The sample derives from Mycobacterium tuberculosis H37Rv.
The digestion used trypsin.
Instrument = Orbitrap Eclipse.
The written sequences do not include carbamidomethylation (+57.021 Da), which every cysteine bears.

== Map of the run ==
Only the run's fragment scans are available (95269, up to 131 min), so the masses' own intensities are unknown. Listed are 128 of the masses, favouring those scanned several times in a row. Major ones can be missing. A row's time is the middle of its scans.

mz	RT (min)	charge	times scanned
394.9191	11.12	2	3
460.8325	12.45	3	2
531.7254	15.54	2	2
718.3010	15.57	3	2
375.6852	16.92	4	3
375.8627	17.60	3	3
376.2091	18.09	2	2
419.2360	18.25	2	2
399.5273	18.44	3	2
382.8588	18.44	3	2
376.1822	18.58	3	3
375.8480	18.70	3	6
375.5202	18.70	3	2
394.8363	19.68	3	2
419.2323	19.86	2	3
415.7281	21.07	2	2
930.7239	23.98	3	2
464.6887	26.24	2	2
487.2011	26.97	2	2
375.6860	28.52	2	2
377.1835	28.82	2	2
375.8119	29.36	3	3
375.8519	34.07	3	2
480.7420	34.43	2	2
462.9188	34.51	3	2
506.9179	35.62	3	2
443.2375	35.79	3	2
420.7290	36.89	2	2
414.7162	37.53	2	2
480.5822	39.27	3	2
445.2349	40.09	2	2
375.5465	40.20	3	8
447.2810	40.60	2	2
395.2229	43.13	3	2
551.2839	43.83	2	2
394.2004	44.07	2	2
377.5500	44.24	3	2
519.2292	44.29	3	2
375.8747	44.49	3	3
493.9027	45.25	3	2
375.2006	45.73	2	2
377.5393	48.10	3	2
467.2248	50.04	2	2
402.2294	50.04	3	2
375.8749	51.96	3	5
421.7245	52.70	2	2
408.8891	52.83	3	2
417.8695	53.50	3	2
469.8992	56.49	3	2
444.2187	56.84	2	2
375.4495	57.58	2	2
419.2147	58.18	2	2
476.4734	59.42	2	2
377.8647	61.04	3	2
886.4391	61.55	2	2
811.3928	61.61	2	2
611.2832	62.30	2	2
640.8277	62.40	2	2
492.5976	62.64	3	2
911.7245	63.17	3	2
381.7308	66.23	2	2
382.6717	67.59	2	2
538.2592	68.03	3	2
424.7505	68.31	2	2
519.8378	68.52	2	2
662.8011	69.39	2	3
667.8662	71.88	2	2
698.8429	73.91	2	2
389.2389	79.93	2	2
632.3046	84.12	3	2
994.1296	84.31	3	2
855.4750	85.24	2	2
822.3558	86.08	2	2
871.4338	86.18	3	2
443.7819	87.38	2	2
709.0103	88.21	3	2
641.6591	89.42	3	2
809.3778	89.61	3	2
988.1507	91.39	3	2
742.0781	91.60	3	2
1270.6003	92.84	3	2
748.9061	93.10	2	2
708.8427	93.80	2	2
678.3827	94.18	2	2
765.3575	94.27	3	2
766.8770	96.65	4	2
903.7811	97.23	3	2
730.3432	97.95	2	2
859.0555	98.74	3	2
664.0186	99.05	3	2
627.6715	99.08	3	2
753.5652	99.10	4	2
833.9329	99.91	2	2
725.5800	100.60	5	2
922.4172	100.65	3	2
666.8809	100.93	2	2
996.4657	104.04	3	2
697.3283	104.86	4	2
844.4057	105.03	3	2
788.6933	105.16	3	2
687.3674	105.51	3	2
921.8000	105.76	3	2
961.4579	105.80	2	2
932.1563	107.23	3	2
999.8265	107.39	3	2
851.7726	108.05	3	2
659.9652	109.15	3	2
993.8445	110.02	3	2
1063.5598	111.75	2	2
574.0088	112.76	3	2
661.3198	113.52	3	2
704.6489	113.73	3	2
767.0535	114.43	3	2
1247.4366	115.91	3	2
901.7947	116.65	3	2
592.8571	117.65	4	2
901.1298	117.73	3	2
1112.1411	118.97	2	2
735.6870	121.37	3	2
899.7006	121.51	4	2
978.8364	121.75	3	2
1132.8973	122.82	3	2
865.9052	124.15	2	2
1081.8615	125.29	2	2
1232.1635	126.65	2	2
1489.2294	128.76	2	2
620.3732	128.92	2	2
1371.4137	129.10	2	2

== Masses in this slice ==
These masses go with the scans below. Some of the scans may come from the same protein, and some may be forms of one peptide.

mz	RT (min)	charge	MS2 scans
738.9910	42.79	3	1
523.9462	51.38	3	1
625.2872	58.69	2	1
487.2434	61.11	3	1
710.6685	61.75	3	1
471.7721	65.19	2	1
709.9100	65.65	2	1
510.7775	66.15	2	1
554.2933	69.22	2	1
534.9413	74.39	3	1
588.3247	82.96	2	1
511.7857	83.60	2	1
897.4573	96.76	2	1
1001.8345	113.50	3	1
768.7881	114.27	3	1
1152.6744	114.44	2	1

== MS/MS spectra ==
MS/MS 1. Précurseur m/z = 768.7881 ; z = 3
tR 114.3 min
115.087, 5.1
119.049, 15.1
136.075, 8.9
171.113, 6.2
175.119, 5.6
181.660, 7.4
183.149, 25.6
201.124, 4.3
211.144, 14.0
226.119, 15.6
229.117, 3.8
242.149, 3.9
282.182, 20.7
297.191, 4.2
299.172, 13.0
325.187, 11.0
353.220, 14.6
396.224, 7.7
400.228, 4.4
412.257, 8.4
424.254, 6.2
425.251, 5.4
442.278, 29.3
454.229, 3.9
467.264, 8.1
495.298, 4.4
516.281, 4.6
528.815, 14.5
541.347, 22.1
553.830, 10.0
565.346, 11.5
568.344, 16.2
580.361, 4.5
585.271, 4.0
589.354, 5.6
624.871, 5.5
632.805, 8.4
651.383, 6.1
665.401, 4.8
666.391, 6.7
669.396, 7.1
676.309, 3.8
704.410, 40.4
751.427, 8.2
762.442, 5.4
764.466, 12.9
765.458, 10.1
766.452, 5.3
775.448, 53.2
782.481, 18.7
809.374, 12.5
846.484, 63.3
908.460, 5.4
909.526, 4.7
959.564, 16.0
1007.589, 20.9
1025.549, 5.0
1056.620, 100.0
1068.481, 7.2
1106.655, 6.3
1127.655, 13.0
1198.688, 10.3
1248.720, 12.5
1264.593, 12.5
Explained peaks: y1+ +R 175.119; y4+ +PAV 442.278; y5+ +V 541.347; y6+ +Y 704.410; y7+ +A 775.448; y8+ +A 846.484; y9+ +L 959.564; y10+ +P 1056.620; y10++ 528.815; y11+ +A 1127.655; y12+ +A 1198.688; b2+ +LG 171.113; b3+ +Q 299.172; b4+ +L 412.257; b6+ +GV 568.344; b7+ +T 669.396; b8+ +L 782.481; b10+ +PQ 1007.589; b11+ +V 1106.655; b13+ +AA 1248.720; y4-NH3+ 425.251; y18-H2O++ 909.526; b7-H2O+ 651.383; b8-H2O+ 764.466; b8-NH3+ 765.458; int. LP-CO 183.149; int. VT 201.124; int. LP 211.144; int. PQ 226.119; int. QL 242.149; int. APL 282.182; int. PQV 325.187; int. AAPL 353.220; int. PQVA 396.224; int. PQVAA 467.264; int. PLAAY 516.281; immonium Y 136.075
Proposed sequence: LGQLGVTLPQVAAPLAAYVPAVR
Confidence: 0.99

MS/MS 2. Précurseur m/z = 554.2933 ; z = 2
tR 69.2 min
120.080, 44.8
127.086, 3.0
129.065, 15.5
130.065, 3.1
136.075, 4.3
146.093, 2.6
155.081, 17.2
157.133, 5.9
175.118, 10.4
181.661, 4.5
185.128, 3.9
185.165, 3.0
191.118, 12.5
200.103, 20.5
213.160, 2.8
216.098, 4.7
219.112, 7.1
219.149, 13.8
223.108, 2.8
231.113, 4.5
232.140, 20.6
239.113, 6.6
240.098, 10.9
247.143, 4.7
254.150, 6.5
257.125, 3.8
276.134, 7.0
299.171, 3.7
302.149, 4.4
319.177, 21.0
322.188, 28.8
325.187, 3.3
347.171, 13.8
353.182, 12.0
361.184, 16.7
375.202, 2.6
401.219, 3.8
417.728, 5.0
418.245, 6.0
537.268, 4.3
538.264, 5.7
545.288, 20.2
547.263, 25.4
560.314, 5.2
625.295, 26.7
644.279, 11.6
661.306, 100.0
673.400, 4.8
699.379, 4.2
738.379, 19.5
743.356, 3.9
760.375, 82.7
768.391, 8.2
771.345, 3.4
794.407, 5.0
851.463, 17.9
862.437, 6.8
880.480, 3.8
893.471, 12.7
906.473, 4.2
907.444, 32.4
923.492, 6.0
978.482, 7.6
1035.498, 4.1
Explained peaks: y1+ +R 175.118; y2+ +F 322.188; y4+ +TD 538.264; y5+ +S 625.295; y6+ +L 738.379; y7+ +L 851.463; b2+ +QQ 257.125; y6-NH3++ 361.184; b2-H2O+ 239.113; b2-NH3+ 240.098; b3-NH3+ 353.182; b7-H2O+ 768.391; precursor-H2O++ 545.288; immonium F 120.080
Proposed sequence: QQLLSTDFR
Confidence: 0.99
Likely co-fragmented peptide: AGAFVNWEGR, 2+, precursor 553.77. Ions: b2+ 129.065; b3+ 200.103; y2+ 232.140; b4+ 347.171; y4+ 547.263; y5+ 661.306; y6+ 760.375; y7+ 907.444; y8+ 978.482; y9+ 1035.498

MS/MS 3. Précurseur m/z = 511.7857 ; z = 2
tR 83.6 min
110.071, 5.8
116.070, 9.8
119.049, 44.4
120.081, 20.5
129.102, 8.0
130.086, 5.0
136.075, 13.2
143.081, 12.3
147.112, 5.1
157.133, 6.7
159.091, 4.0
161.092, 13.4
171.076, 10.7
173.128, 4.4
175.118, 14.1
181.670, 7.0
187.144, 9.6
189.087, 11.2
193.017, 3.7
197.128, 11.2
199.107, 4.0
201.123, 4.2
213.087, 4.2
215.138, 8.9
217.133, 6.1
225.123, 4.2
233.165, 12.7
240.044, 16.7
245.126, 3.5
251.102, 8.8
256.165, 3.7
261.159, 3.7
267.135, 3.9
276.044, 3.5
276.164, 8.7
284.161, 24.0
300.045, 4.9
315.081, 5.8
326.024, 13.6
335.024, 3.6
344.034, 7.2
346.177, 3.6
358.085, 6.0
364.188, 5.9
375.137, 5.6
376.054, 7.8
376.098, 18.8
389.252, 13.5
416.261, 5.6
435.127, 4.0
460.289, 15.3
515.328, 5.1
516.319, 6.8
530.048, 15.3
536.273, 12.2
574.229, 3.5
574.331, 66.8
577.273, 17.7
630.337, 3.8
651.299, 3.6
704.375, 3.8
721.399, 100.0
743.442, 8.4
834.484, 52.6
Explained peaks: y1+ +R 175.118; y2+ +T 276.164; y3+ +L 389.252; y4+ +A 460.289; y5+ +N 574.331; y6+ +F 721.399; y7+ +L 834.484; b2+ +ST 189.087; y6-NH3+ 704.375; b2-H2O+ 171.076; b3-H2O+ 284.161; a2+ 161.092; int. TL-CO 187.144; int. TL-H2O 197.128; int. TL 215.138; int. LF-CO 233.165; int. LF 261.159; immonium F 120.081
Proposed sequence: STLFNALTR
Confidence: 0.99

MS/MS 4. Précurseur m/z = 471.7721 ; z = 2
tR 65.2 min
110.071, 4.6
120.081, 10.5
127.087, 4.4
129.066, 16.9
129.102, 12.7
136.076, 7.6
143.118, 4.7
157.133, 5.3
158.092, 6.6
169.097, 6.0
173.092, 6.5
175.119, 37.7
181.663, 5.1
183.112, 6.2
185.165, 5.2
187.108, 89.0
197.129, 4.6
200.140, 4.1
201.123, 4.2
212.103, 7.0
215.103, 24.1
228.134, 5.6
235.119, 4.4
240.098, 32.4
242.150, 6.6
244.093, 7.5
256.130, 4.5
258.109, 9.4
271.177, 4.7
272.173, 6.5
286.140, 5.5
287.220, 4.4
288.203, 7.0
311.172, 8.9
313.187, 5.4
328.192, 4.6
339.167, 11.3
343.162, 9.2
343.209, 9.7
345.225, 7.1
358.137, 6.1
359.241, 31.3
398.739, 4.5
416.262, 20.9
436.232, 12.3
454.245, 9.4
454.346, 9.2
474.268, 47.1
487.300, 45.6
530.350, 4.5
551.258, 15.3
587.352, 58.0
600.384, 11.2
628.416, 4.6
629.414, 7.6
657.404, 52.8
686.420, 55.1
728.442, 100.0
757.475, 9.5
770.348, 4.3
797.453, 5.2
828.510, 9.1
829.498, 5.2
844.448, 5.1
Explained peaks: y1+ +R 175.119; y3+ +AV 345.225; y4+ +A 416.262; y5+ +A 487.300; y6+ +L 600.384; y7+ +G 657.404; y8+ +A 728.442; b2+ +DV 215.103; b3+ +A 286.140; b4+ +G 343.162; y1-NH3+ 158.092; a2+ 187.108; int. AG 129.066; int. VAG 228.134; int. AGL 242.150; int. AGLA 313.187
Proposed sequence: DVAGLAAAVR
Confidence: 0.99
Likely co-fragmented peptide: EQVLDALR, 2+, precursor 472.26. Ions: b2+ 258.109; y2+ 288.203; y3+ 359.241; y4+ 474.268; y5+ 587.352; y6+ 686.420

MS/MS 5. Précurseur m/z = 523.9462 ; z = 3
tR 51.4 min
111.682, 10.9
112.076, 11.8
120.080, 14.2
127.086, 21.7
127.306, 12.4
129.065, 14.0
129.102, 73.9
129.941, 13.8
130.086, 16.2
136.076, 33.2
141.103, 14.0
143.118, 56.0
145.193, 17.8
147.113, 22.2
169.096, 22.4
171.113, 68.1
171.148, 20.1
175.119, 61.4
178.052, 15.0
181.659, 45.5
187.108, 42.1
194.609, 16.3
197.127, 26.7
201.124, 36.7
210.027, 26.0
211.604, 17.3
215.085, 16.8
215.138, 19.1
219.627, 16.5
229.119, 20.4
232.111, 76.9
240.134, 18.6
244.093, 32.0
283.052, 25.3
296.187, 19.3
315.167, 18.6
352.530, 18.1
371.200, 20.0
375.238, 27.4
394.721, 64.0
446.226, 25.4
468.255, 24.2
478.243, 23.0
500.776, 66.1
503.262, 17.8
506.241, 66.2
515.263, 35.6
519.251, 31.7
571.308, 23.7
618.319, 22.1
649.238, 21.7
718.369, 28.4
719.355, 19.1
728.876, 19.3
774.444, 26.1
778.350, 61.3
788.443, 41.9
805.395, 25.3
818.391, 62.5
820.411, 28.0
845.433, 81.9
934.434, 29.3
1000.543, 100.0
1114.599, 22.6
Explained peaks: y1+ +R 175.119; y7+ 774.444; y9+ +PE 1000.543; y9++ 500.776; y14++ 728.876; b2+ +LG 171.113; a2+ 143.118; int. GAD 244.093; int. EGK 315.167
Proposed sequence: LGADVNPEEGKTLAR
Confidence: 0.85
Lower-ranked matches: something unlisted, probability 0.15

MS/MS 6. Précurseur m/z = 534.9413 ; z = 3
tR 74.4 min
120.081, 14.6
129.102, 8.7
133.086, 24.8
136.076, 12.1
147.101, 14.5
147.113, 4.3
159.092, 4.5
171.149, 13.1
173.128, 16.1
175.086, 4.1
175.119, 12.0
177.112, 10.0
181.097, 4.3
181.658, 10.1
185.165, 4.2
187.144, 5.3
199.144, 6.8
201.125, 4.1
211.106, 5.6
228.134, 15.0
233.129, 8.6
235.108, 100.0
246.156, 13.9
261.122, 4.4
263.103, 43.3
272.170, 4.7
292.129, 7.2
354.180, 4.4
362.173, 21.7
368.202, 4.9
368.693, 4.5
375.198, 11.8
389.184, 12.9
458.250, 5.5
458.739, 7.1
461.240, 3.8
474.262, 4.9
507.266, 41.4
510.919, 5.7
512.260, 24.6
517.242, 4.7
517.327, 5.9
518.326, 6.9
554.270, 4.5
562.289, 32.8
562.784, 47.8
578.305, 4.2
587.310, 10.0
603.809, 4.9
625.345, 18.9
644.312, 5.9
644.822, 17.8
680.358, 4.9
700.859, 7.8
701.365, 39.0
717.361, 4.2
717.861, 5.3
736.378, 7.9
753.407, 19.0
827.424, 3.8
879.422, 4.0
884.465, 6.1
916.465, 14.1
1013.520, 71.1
Explained peaks: -
Proposed sequence: none found
A peptide near this m/z would explain some peaks: DFVVQPYQIHEAR, 3+, precursor 534.61. Ions: y1+ 175.119; y2+ 246.156; b2+ 263.103; b3+ 362.173; y3+ 375.198; b4+ 461.240; y4+ 512.260; y5+ 625.345; y7+ 916.465; y8+ 1013.520

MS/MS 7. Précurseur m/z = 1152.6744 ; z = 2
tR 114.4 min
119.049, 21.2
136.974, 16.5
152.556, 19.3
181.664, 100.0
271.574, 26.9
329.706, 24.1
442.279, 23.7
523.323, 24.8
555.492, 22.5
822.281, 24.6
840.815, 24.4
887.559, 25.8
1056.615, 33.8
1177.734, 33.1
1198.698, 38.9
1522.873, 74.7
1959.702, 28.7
Same neutral mass as scan 1, in a different charge state and at about the same time. Shared peaks include scan 1's y4+, y10+ and y12+.
Explained peaks: y4+ 442.279; y10+ 1056.615; y12+ +AA 1198.698; y15+ +PQV 1522.873
Proposed sequence: LGQLGVTLPQVAAPLAAYVPAVR
Confidence: 0.60
Lower-ranked matches: something unlisted, probability 0.40

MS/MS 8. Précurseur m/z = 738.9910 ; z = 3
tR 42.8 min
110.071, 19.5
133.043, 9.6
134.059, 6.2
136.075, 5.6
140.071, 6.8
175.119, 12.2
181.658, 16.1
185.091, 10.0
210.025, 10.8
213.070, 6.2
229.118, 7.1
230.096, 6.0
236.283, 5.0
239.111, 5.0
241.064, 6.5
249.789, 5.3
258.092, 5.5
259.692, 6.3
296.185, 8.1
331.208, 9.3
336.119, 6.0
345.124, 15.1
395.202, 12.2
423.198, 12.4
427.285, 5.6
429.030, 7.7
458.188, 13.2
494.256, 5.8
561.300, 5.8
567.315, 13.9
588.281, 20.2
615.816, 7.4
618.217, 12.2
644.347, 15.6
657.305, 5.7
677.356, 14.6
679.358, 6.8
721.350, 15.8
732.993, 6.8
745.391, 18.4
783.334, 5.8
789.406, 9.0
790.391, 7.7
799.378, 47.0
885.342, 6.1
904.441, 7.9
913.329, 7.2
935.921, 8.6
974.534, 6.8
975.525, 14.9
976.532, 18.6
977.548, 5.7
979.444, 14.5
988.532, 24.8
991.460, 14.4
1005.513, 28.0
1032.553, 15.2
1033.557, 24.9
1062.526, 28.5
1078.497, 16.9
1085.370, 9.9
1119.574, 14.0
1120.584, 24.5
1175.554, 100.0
Explained peaks: y1+ +R 175.119; y3+ +GV 331.208; y5+ +TE 561.300; y7+ +EV 789.406; y7++ 395.202; y8+ +D 904.441; y9+ +S 991.460; y10+ +S 1078.497; y11+ +P 1175.554; y11++ 588.281; y15++ 799.378; y18++ +GTD 935.921; y19++ +S 979.444; b2+ +CP 258.092; b3+ +S 345.124; b6+ +GTD 618.217; b9-H2O+ 885.342; a1+ 133.043; a2+ 230.096; precursor-H2O+++ 732.993; int. PS 185.091; int. EV 229.118; int. PSTH 423.198; int. PSGTD 458.188; immonium H 110.071
Proposed sequence: CPSGTDPSTHPSSDEVTEGVR
Confidence: 0.99
Likely co-fragmented peptide: EGTEGPYTGNGGAIR, 2+, precursor 739.85. Ions: y7+ 644.347; y8+ 745.391; y10+ 1005.513; y11+ 1062.526

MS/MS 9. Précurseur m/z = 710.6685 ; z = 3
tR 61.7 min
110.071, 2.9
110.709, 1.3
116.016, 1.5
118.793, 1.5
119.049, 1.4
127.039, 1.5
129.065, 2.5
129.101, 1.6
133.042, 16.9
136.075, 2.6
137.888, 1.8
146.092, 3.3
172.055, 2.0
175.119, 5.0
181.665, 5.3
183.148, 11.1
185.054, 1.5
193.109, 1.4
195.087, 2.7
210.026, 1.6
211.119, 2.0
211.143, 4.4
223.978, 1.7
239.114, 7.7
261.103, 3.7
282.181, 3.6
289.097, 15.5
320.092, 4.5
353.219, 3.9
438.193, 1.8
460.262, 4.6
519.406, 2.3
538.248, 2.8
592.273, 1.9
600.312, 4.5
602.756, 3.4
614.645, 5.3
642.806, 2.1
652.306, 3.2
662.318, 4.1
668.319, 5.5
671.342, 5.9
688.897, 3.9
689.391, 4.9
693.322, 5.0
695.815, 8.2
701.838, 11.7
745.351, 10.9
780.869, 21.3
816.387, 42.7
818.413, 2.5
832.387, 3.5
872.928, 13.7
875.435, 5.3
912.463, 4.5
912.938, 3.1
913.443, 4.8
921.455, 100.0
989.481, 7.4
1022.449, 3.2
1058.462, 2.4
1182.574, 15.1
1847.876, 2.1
Explained peaks: y1+ +R 175.119; y3+ +RE 460.262; y6+ +EQD 832.387; y9++ +AGD 538.248; y10++ +E 602.756; y11++ +V 652.306; y12++ +S 695.815; y13++ +V 745.351; y14++ +A 780.869; y15++ +A 816.387; y16++ +I 872.928; y17++ +P 921.455; b2+ +AG 129.065; b3+ +C 289.097; y9-NH3+ 1058.462; y17-H2O++ 912.463; y17-NH3++ 912.938; a3+ 261.103; int. PI-CO 183.148; int. PI 211.143; int. PIA 282.181; int. PIAA 353.219; immonium C(cam) 133.042; y17-NH3++ M+1 913.443
Proposed sequence: AGCPIAAVSVEAGDEQDRER
Confidence: 0.99

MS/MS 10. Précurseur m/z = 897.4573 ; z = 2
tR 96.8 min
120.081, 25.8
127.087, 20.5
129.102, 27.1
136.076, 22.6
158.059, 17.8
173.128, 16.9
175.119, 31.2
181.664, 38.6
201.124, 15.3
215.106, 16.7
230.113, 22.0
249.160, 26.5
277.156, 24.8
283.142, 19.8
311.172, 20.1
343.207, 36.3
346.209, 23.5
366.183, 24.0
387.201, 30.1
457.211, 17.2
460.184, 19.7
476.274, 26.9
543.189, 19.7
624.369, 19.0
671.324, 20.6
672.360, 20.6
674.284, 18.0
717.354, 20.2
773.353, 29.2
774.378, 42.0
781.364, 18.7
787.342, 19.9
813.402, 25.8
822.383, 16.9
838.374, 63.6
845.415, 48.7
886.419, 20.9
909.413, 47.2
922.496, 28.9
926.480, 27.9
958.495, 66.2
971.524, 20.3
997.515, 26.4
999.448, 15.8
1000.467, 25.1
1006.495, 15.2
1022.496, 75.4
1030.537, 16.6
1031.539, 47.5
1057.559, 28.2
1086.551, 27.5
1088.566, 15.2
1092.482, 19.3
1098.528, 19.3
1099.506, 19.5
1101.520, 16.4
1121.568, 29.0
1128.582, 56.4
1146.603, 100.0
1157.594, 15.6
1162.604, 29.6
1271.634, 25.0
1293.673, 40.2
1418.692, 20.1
Explained peaks: y1+ +R 175.119; y3+ +PA 343.207; y6+ +LTD 672.360; y9+ +EAV 971.524; y10+ +D 1086.551; y11+ +A 1157.594; y12+ +N 1271.634; y13+ +F 1418.692; b2+ +LY 277.156; a2+ 249.160; immonium F 120.081; immonium Y 136.076
Proposed sequence: LYVFNADEAVLTDPAR
Confidence: 0.99

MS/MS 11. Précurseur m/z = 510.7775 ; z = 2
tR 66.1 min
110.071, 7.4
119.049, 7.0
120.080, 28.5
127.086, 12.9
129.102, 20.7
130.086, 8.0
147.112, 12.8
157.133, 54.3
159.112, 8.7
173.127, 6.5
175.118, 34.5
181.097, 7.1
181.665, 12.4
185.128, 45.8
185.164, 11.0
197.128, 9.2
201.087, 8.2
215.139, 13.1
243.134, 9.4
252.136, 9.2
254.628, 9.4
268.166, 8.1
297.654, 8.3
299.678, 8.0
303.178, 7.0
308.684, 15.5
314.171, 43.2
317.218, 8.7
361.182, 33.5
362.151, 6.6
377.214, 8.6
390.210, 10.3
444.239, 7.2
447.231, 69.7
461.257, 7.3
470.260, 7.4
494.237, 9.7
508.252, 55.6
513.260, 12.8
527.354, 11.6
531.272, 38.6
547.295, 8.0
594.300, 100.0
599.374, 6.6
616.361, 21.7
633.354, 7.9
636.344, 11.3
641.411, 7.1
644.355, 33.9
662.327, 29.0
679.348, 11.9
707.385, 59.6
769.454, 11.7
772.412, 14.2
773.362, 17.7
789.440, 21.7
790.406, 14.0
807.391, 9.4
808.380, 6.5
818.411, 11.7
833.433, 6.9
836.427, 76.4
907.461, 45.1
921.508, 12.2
Explained peaks: y1+ +R 175.118; y2+ +Q 303.178; y3+ +S 390.210; y4+ +G 447.231; y5+ +F 594.300; y5++ 297.654; y6+ +L 707.385; y7+ +E 836.427; y8+ +A 907.461; b2+ +LA 185.128; b3+ +E 314.171; y7-H2O+ 818.411; a2+ 157.133; int. AE 201.087; int. EL-CO 215.139; int. EL 243.134; immonium F 120.080
Proposed sequence: LAELFGSQR
Confidence: 0.99

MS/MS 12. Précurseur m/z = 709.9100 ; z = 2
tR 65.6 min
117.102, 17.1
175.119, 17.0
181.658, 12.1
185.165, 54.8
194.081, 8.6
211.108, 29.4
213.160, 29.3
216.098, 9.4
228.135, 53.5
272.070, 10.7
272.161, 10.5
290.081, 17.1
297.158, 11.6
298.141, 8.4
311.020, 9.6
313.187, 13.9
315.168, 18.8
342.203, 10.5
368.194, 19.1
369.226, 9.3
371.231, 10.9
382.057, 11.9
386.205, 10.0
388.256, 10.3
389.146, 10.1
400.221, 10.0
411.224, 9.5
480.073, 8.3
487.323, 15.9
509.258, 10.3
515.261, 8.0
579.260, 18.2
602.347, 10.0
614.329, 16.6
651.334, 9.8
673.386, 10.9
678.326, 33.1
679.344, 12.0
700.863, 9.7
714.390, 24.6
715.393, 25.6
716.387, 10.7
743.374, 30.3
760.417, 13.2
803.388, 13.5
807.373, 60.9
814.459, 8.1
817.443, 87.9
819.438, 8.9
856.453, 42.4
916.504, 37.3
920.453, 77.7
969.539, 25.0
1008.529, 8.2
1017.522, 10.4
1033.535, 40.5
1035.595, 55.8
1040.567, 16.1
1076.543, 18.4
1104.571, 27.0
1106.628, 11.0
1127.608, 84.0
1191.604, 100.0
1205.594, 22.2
Explained peaks: y1+ +R 175.119; y3+ +PP 369.226; y10+ 1035.595; y11+ +A 1106.628; b3+ +IAQ 313.187
Proposed sequence: IAQAPNVVSVAPPR
Confidence: 0.90
Likely co-fragmented peptide: LVECVGSADVQLK, 2+, precursor 709.37. Ions: b2+ 213.160; b3+ 342.203; y3+ 388.256; y4+ 487.323; y5+ 602.347; y6+ 673.386; y7+ 760.417; y8+ 817.443; y9+ 916.504; y10+ 1076.543

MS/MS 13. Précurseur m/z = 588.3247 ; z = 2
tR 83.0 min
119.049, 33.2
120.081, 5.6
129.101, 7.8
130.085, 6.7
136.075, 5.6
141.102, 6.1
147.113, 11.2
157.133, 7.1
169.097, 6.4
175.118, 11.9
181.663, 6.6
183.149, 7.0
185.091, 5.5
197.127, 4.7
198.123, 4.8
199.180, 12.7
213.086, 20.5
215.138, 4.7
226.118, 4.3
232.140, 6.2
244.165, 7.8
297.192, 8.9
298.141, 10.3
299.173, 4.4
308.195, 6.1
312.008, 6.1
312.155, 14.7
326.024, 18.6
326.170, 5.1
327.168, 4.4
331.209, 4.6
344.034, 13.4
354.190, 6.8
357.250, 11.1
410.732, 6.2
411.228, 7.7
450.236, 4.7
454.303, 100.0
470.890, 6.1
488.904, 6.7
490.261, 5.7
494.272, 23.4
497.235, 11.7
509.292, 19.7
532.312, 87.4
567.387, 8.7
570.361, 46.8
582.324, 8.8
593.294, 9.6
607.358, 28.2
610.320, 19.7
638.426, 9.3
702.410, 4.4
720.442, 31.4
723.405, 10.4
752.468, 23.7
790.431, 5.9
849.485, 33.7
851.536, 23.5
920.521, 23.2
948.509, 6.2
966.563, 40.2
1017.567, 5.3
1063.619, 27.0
Explained peaks: y1+ +R 175.118; y2+ +G 232.140; y3+ +V 331.209; y4+ +Y 494.272; y5+ +L 607.358; y6+ +L 720.442; y7+ +E 849.485; y8+ +A 920.521; y9+ +P 1017.567; y9++ 509.292; b4+ 327.168; a4+ 299.173; int. GPA 226.118; int. PAE 298.141; immonium Y 136.075
Proposed sequence: TGPAELLYVGR
Confidence: 0.99
Likely co-fragmented peptide: IPDVNALPPIK, 2+, precursor 588.85. Ions: y1+ 147.113; b3+ 326.170; y3+ 357.250; y4+ 454.303; y5+ 567.387; b6+ 610.320; y6+ 638.426; b7+ 723.405; y7+ 752.468; y8+ 851.536; y9+ 966.563; y10+ 1063.619

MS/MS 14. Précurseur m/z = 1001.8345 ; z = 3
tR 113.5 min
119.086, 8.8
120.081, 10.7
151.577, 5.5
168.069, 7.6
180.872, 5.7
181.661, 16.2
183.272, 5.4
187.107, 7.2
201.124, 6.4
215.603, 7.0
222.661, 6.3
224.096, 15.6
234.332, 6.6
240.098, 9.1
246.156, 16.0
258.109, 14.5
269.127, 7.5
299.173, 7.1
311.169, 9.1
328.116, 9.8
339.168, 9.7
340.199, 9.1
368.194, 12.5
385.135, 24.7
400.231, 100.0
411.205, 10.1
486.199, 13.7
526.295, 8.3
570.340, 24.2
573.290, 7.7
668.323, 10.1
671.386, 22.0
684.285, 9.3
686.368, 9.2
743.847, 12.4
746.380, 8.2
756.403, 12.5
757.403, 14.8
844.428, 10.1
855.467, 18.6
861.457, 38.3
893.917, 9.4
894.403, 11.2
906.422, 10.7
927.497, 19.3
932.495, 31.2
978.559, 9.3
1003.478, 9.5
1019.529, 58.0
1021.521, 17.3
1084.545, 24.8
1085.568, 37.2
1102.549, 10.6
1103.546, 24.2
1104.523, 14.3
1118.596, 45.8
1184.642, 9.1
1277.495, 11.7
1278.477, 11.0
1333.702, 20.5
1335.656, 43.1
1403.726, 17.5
Explained peaks: -
Proposed sequence: unidentified

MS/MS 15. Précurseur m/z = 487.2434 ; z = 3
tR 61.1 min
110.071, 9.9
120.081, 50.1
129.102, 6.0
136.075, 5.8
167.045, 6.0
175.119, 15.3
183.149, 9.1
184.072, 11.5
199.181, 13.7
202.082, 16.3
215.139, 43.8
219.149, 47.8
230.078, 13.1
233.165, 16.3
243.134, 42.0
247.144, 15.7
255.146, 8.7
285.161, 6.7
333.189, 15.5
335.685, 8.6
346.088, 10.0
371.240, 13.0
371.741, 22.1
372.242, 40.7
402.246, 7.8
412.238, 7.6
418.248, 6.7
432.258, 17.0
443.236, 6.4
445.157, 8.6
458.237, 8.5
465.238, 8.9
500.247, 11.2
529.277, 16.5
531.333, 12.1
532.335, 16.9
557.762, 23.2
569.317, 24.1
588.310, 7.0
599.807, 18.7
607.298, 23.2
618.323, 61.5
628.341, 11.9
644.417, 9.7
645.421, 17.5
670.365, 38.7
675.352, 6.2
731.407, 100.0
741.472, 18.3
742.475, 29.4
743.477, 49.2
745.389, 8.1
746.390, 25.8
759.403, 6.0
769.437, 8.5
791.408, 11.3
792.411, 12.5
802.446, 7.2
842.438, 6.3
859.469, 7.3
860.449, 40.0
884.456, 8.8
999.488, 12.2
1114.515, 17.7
Explained peaks: y1+ +R 175.119; y3+ +TG 333.189; y4+ +V 432.258; y5+ +H 569.317; y5++ 285.161; y6+ +T 670.365; y6++ 335.685; y7+ +V 769.437; y8+ +D 884.456; y9+ +D 999.488; y9++ 500.247; y10+ +D 1114.515; y10++ 557.762; y11++ +V 607.298; b2+ +VF 247.144; a2+ 219.149; int. DDD 346.088; int. VDDD 445.157; immonium H 110.071; immonium F 120.081
Proposed sequence: VFVDDDVTHVTGR
Confidence: 0.99
Likely co-fragmented peptide: IEISELNR, 2+, precursor 487.27. Ions: b2+ 243.134; y3+ 402.246; y5+ 618.323; y6+ 731.407; y7+ 860.449

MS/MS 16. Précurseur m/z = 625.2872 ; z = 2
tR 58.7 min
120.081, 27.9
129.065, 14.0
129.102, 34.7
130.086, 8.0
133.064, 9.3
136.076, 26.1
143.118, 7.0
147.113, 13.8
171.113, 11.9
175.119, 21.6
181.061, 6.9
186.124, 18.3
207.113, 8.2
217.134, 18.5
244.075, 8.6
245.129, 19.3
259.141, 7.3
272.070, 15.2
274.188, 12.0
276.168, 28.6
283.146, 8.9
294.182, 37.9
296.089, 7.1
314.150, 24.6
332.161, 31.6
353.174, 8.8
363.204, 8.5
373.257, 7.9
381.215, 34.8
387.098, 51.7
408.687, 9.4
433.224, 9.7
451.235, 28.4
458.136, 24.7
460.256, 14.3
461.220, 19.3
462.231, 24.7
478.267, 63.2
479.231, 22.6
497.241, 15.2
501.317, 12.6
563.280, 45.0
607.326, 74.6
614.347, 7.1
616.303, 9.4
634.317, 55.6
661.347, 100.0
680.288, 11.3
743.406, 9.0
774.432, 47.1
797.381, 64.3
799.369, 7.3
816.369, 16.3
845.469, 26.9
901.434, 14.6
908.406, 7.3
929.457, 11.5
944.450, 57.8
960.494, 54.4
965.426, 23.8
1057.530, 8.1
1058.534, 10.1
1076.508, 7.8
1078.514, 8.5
Explained peaks: y1+ +R 175.119; y2+ +V 274.188; y3+ +V 373.257; y4+ +Q 501.317; y5+ +C 661.347; y6+ +I 774.432; y7+ +A 845.469; y8+ +D 960.494; b2-H2O+ 272.070; b3-H2O+ 387.098; b4-H2O+ 458.136
Proposed sequence: ECDAICQVVR
Confidence: 0.99
Likely co-fragmented peptide: MKDGQQQIFYATGETR, 3+, precursor 624.97. Ions: y2+ 276.168; y4+ 462.231; y5+ 563.280; y6+ 634.317; y7+ 797.381; b7+ 816.369; b8+ 929.457; y8+ 944.450; y9+ 1057.530

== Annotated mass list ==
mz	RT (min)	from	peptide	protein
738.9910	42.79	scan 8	CPSGTDPSTHPSSDEVTEGVR	Rv3032
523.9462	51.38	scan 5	LGADVNPEEGKTLAR	Conserved protein (I6YGW9)
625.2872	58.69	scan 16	ECDAICQVVR	ychF
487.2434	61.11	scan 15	VFVDDDVTHVTGR	ychF
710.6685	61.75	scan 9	AGCPIAAVSVEAGDEQDRER	Rv0196
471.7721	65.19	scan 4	DVAGLAAAVR	Rv3032
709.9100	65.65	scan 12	IAQAPNVVSVAPPR	mmpL11
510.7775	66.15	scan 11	LAELFGSQR	ychF
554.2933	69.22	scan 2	QQLLSTDFR	Rv0196
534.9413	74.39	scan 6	unknown	-
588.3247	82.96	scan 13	TGPAELLYVGR	Rv3032
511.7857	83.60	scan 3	STLFNALTR	ychF
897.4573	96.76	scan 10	LYVFNADEAVLTDPAR	ychF
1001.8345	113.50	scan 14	unknown	-
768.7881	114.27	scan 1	LGQLGVTLPQVAAPLAAYVPAVR	Conserved protein (I6YGW9)
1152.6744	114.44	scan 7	LGQLGVTLPQVAAPLAAYVPAVR (uncertain)	Conserved protein (I6YGW9), if the peptide is right

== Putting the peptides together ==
- Scans 1 and 5: 2 peptides of Conserved protein (Rv3678c, I6YGW9). These scans cover residues 7-29 and 53-67 of its 151 residues. Scan 7 may belong here too.
- Scans 2 and 9: 2 peptides of Uncharacterized HTH-type transcriptional regulator Rv0196 (Rv0196, P9WME1). These scans cover residues 86-114 of its 194 residues.
- Scans 3, 10, 11, 15 and 16: 5 peptides of Ribosome-binding ATPase YchF (ychF, O53459). These scans cover residues 16-24, 54-62, 96-118 and 199-214 of its 357 residues.
- Scans 4, 8 and 13: 3 peptides of Glycogen synthase (Rv3032, P9WMY9). These scans cover residues 42-62, 214-224 and 344-353 of its 414 residues.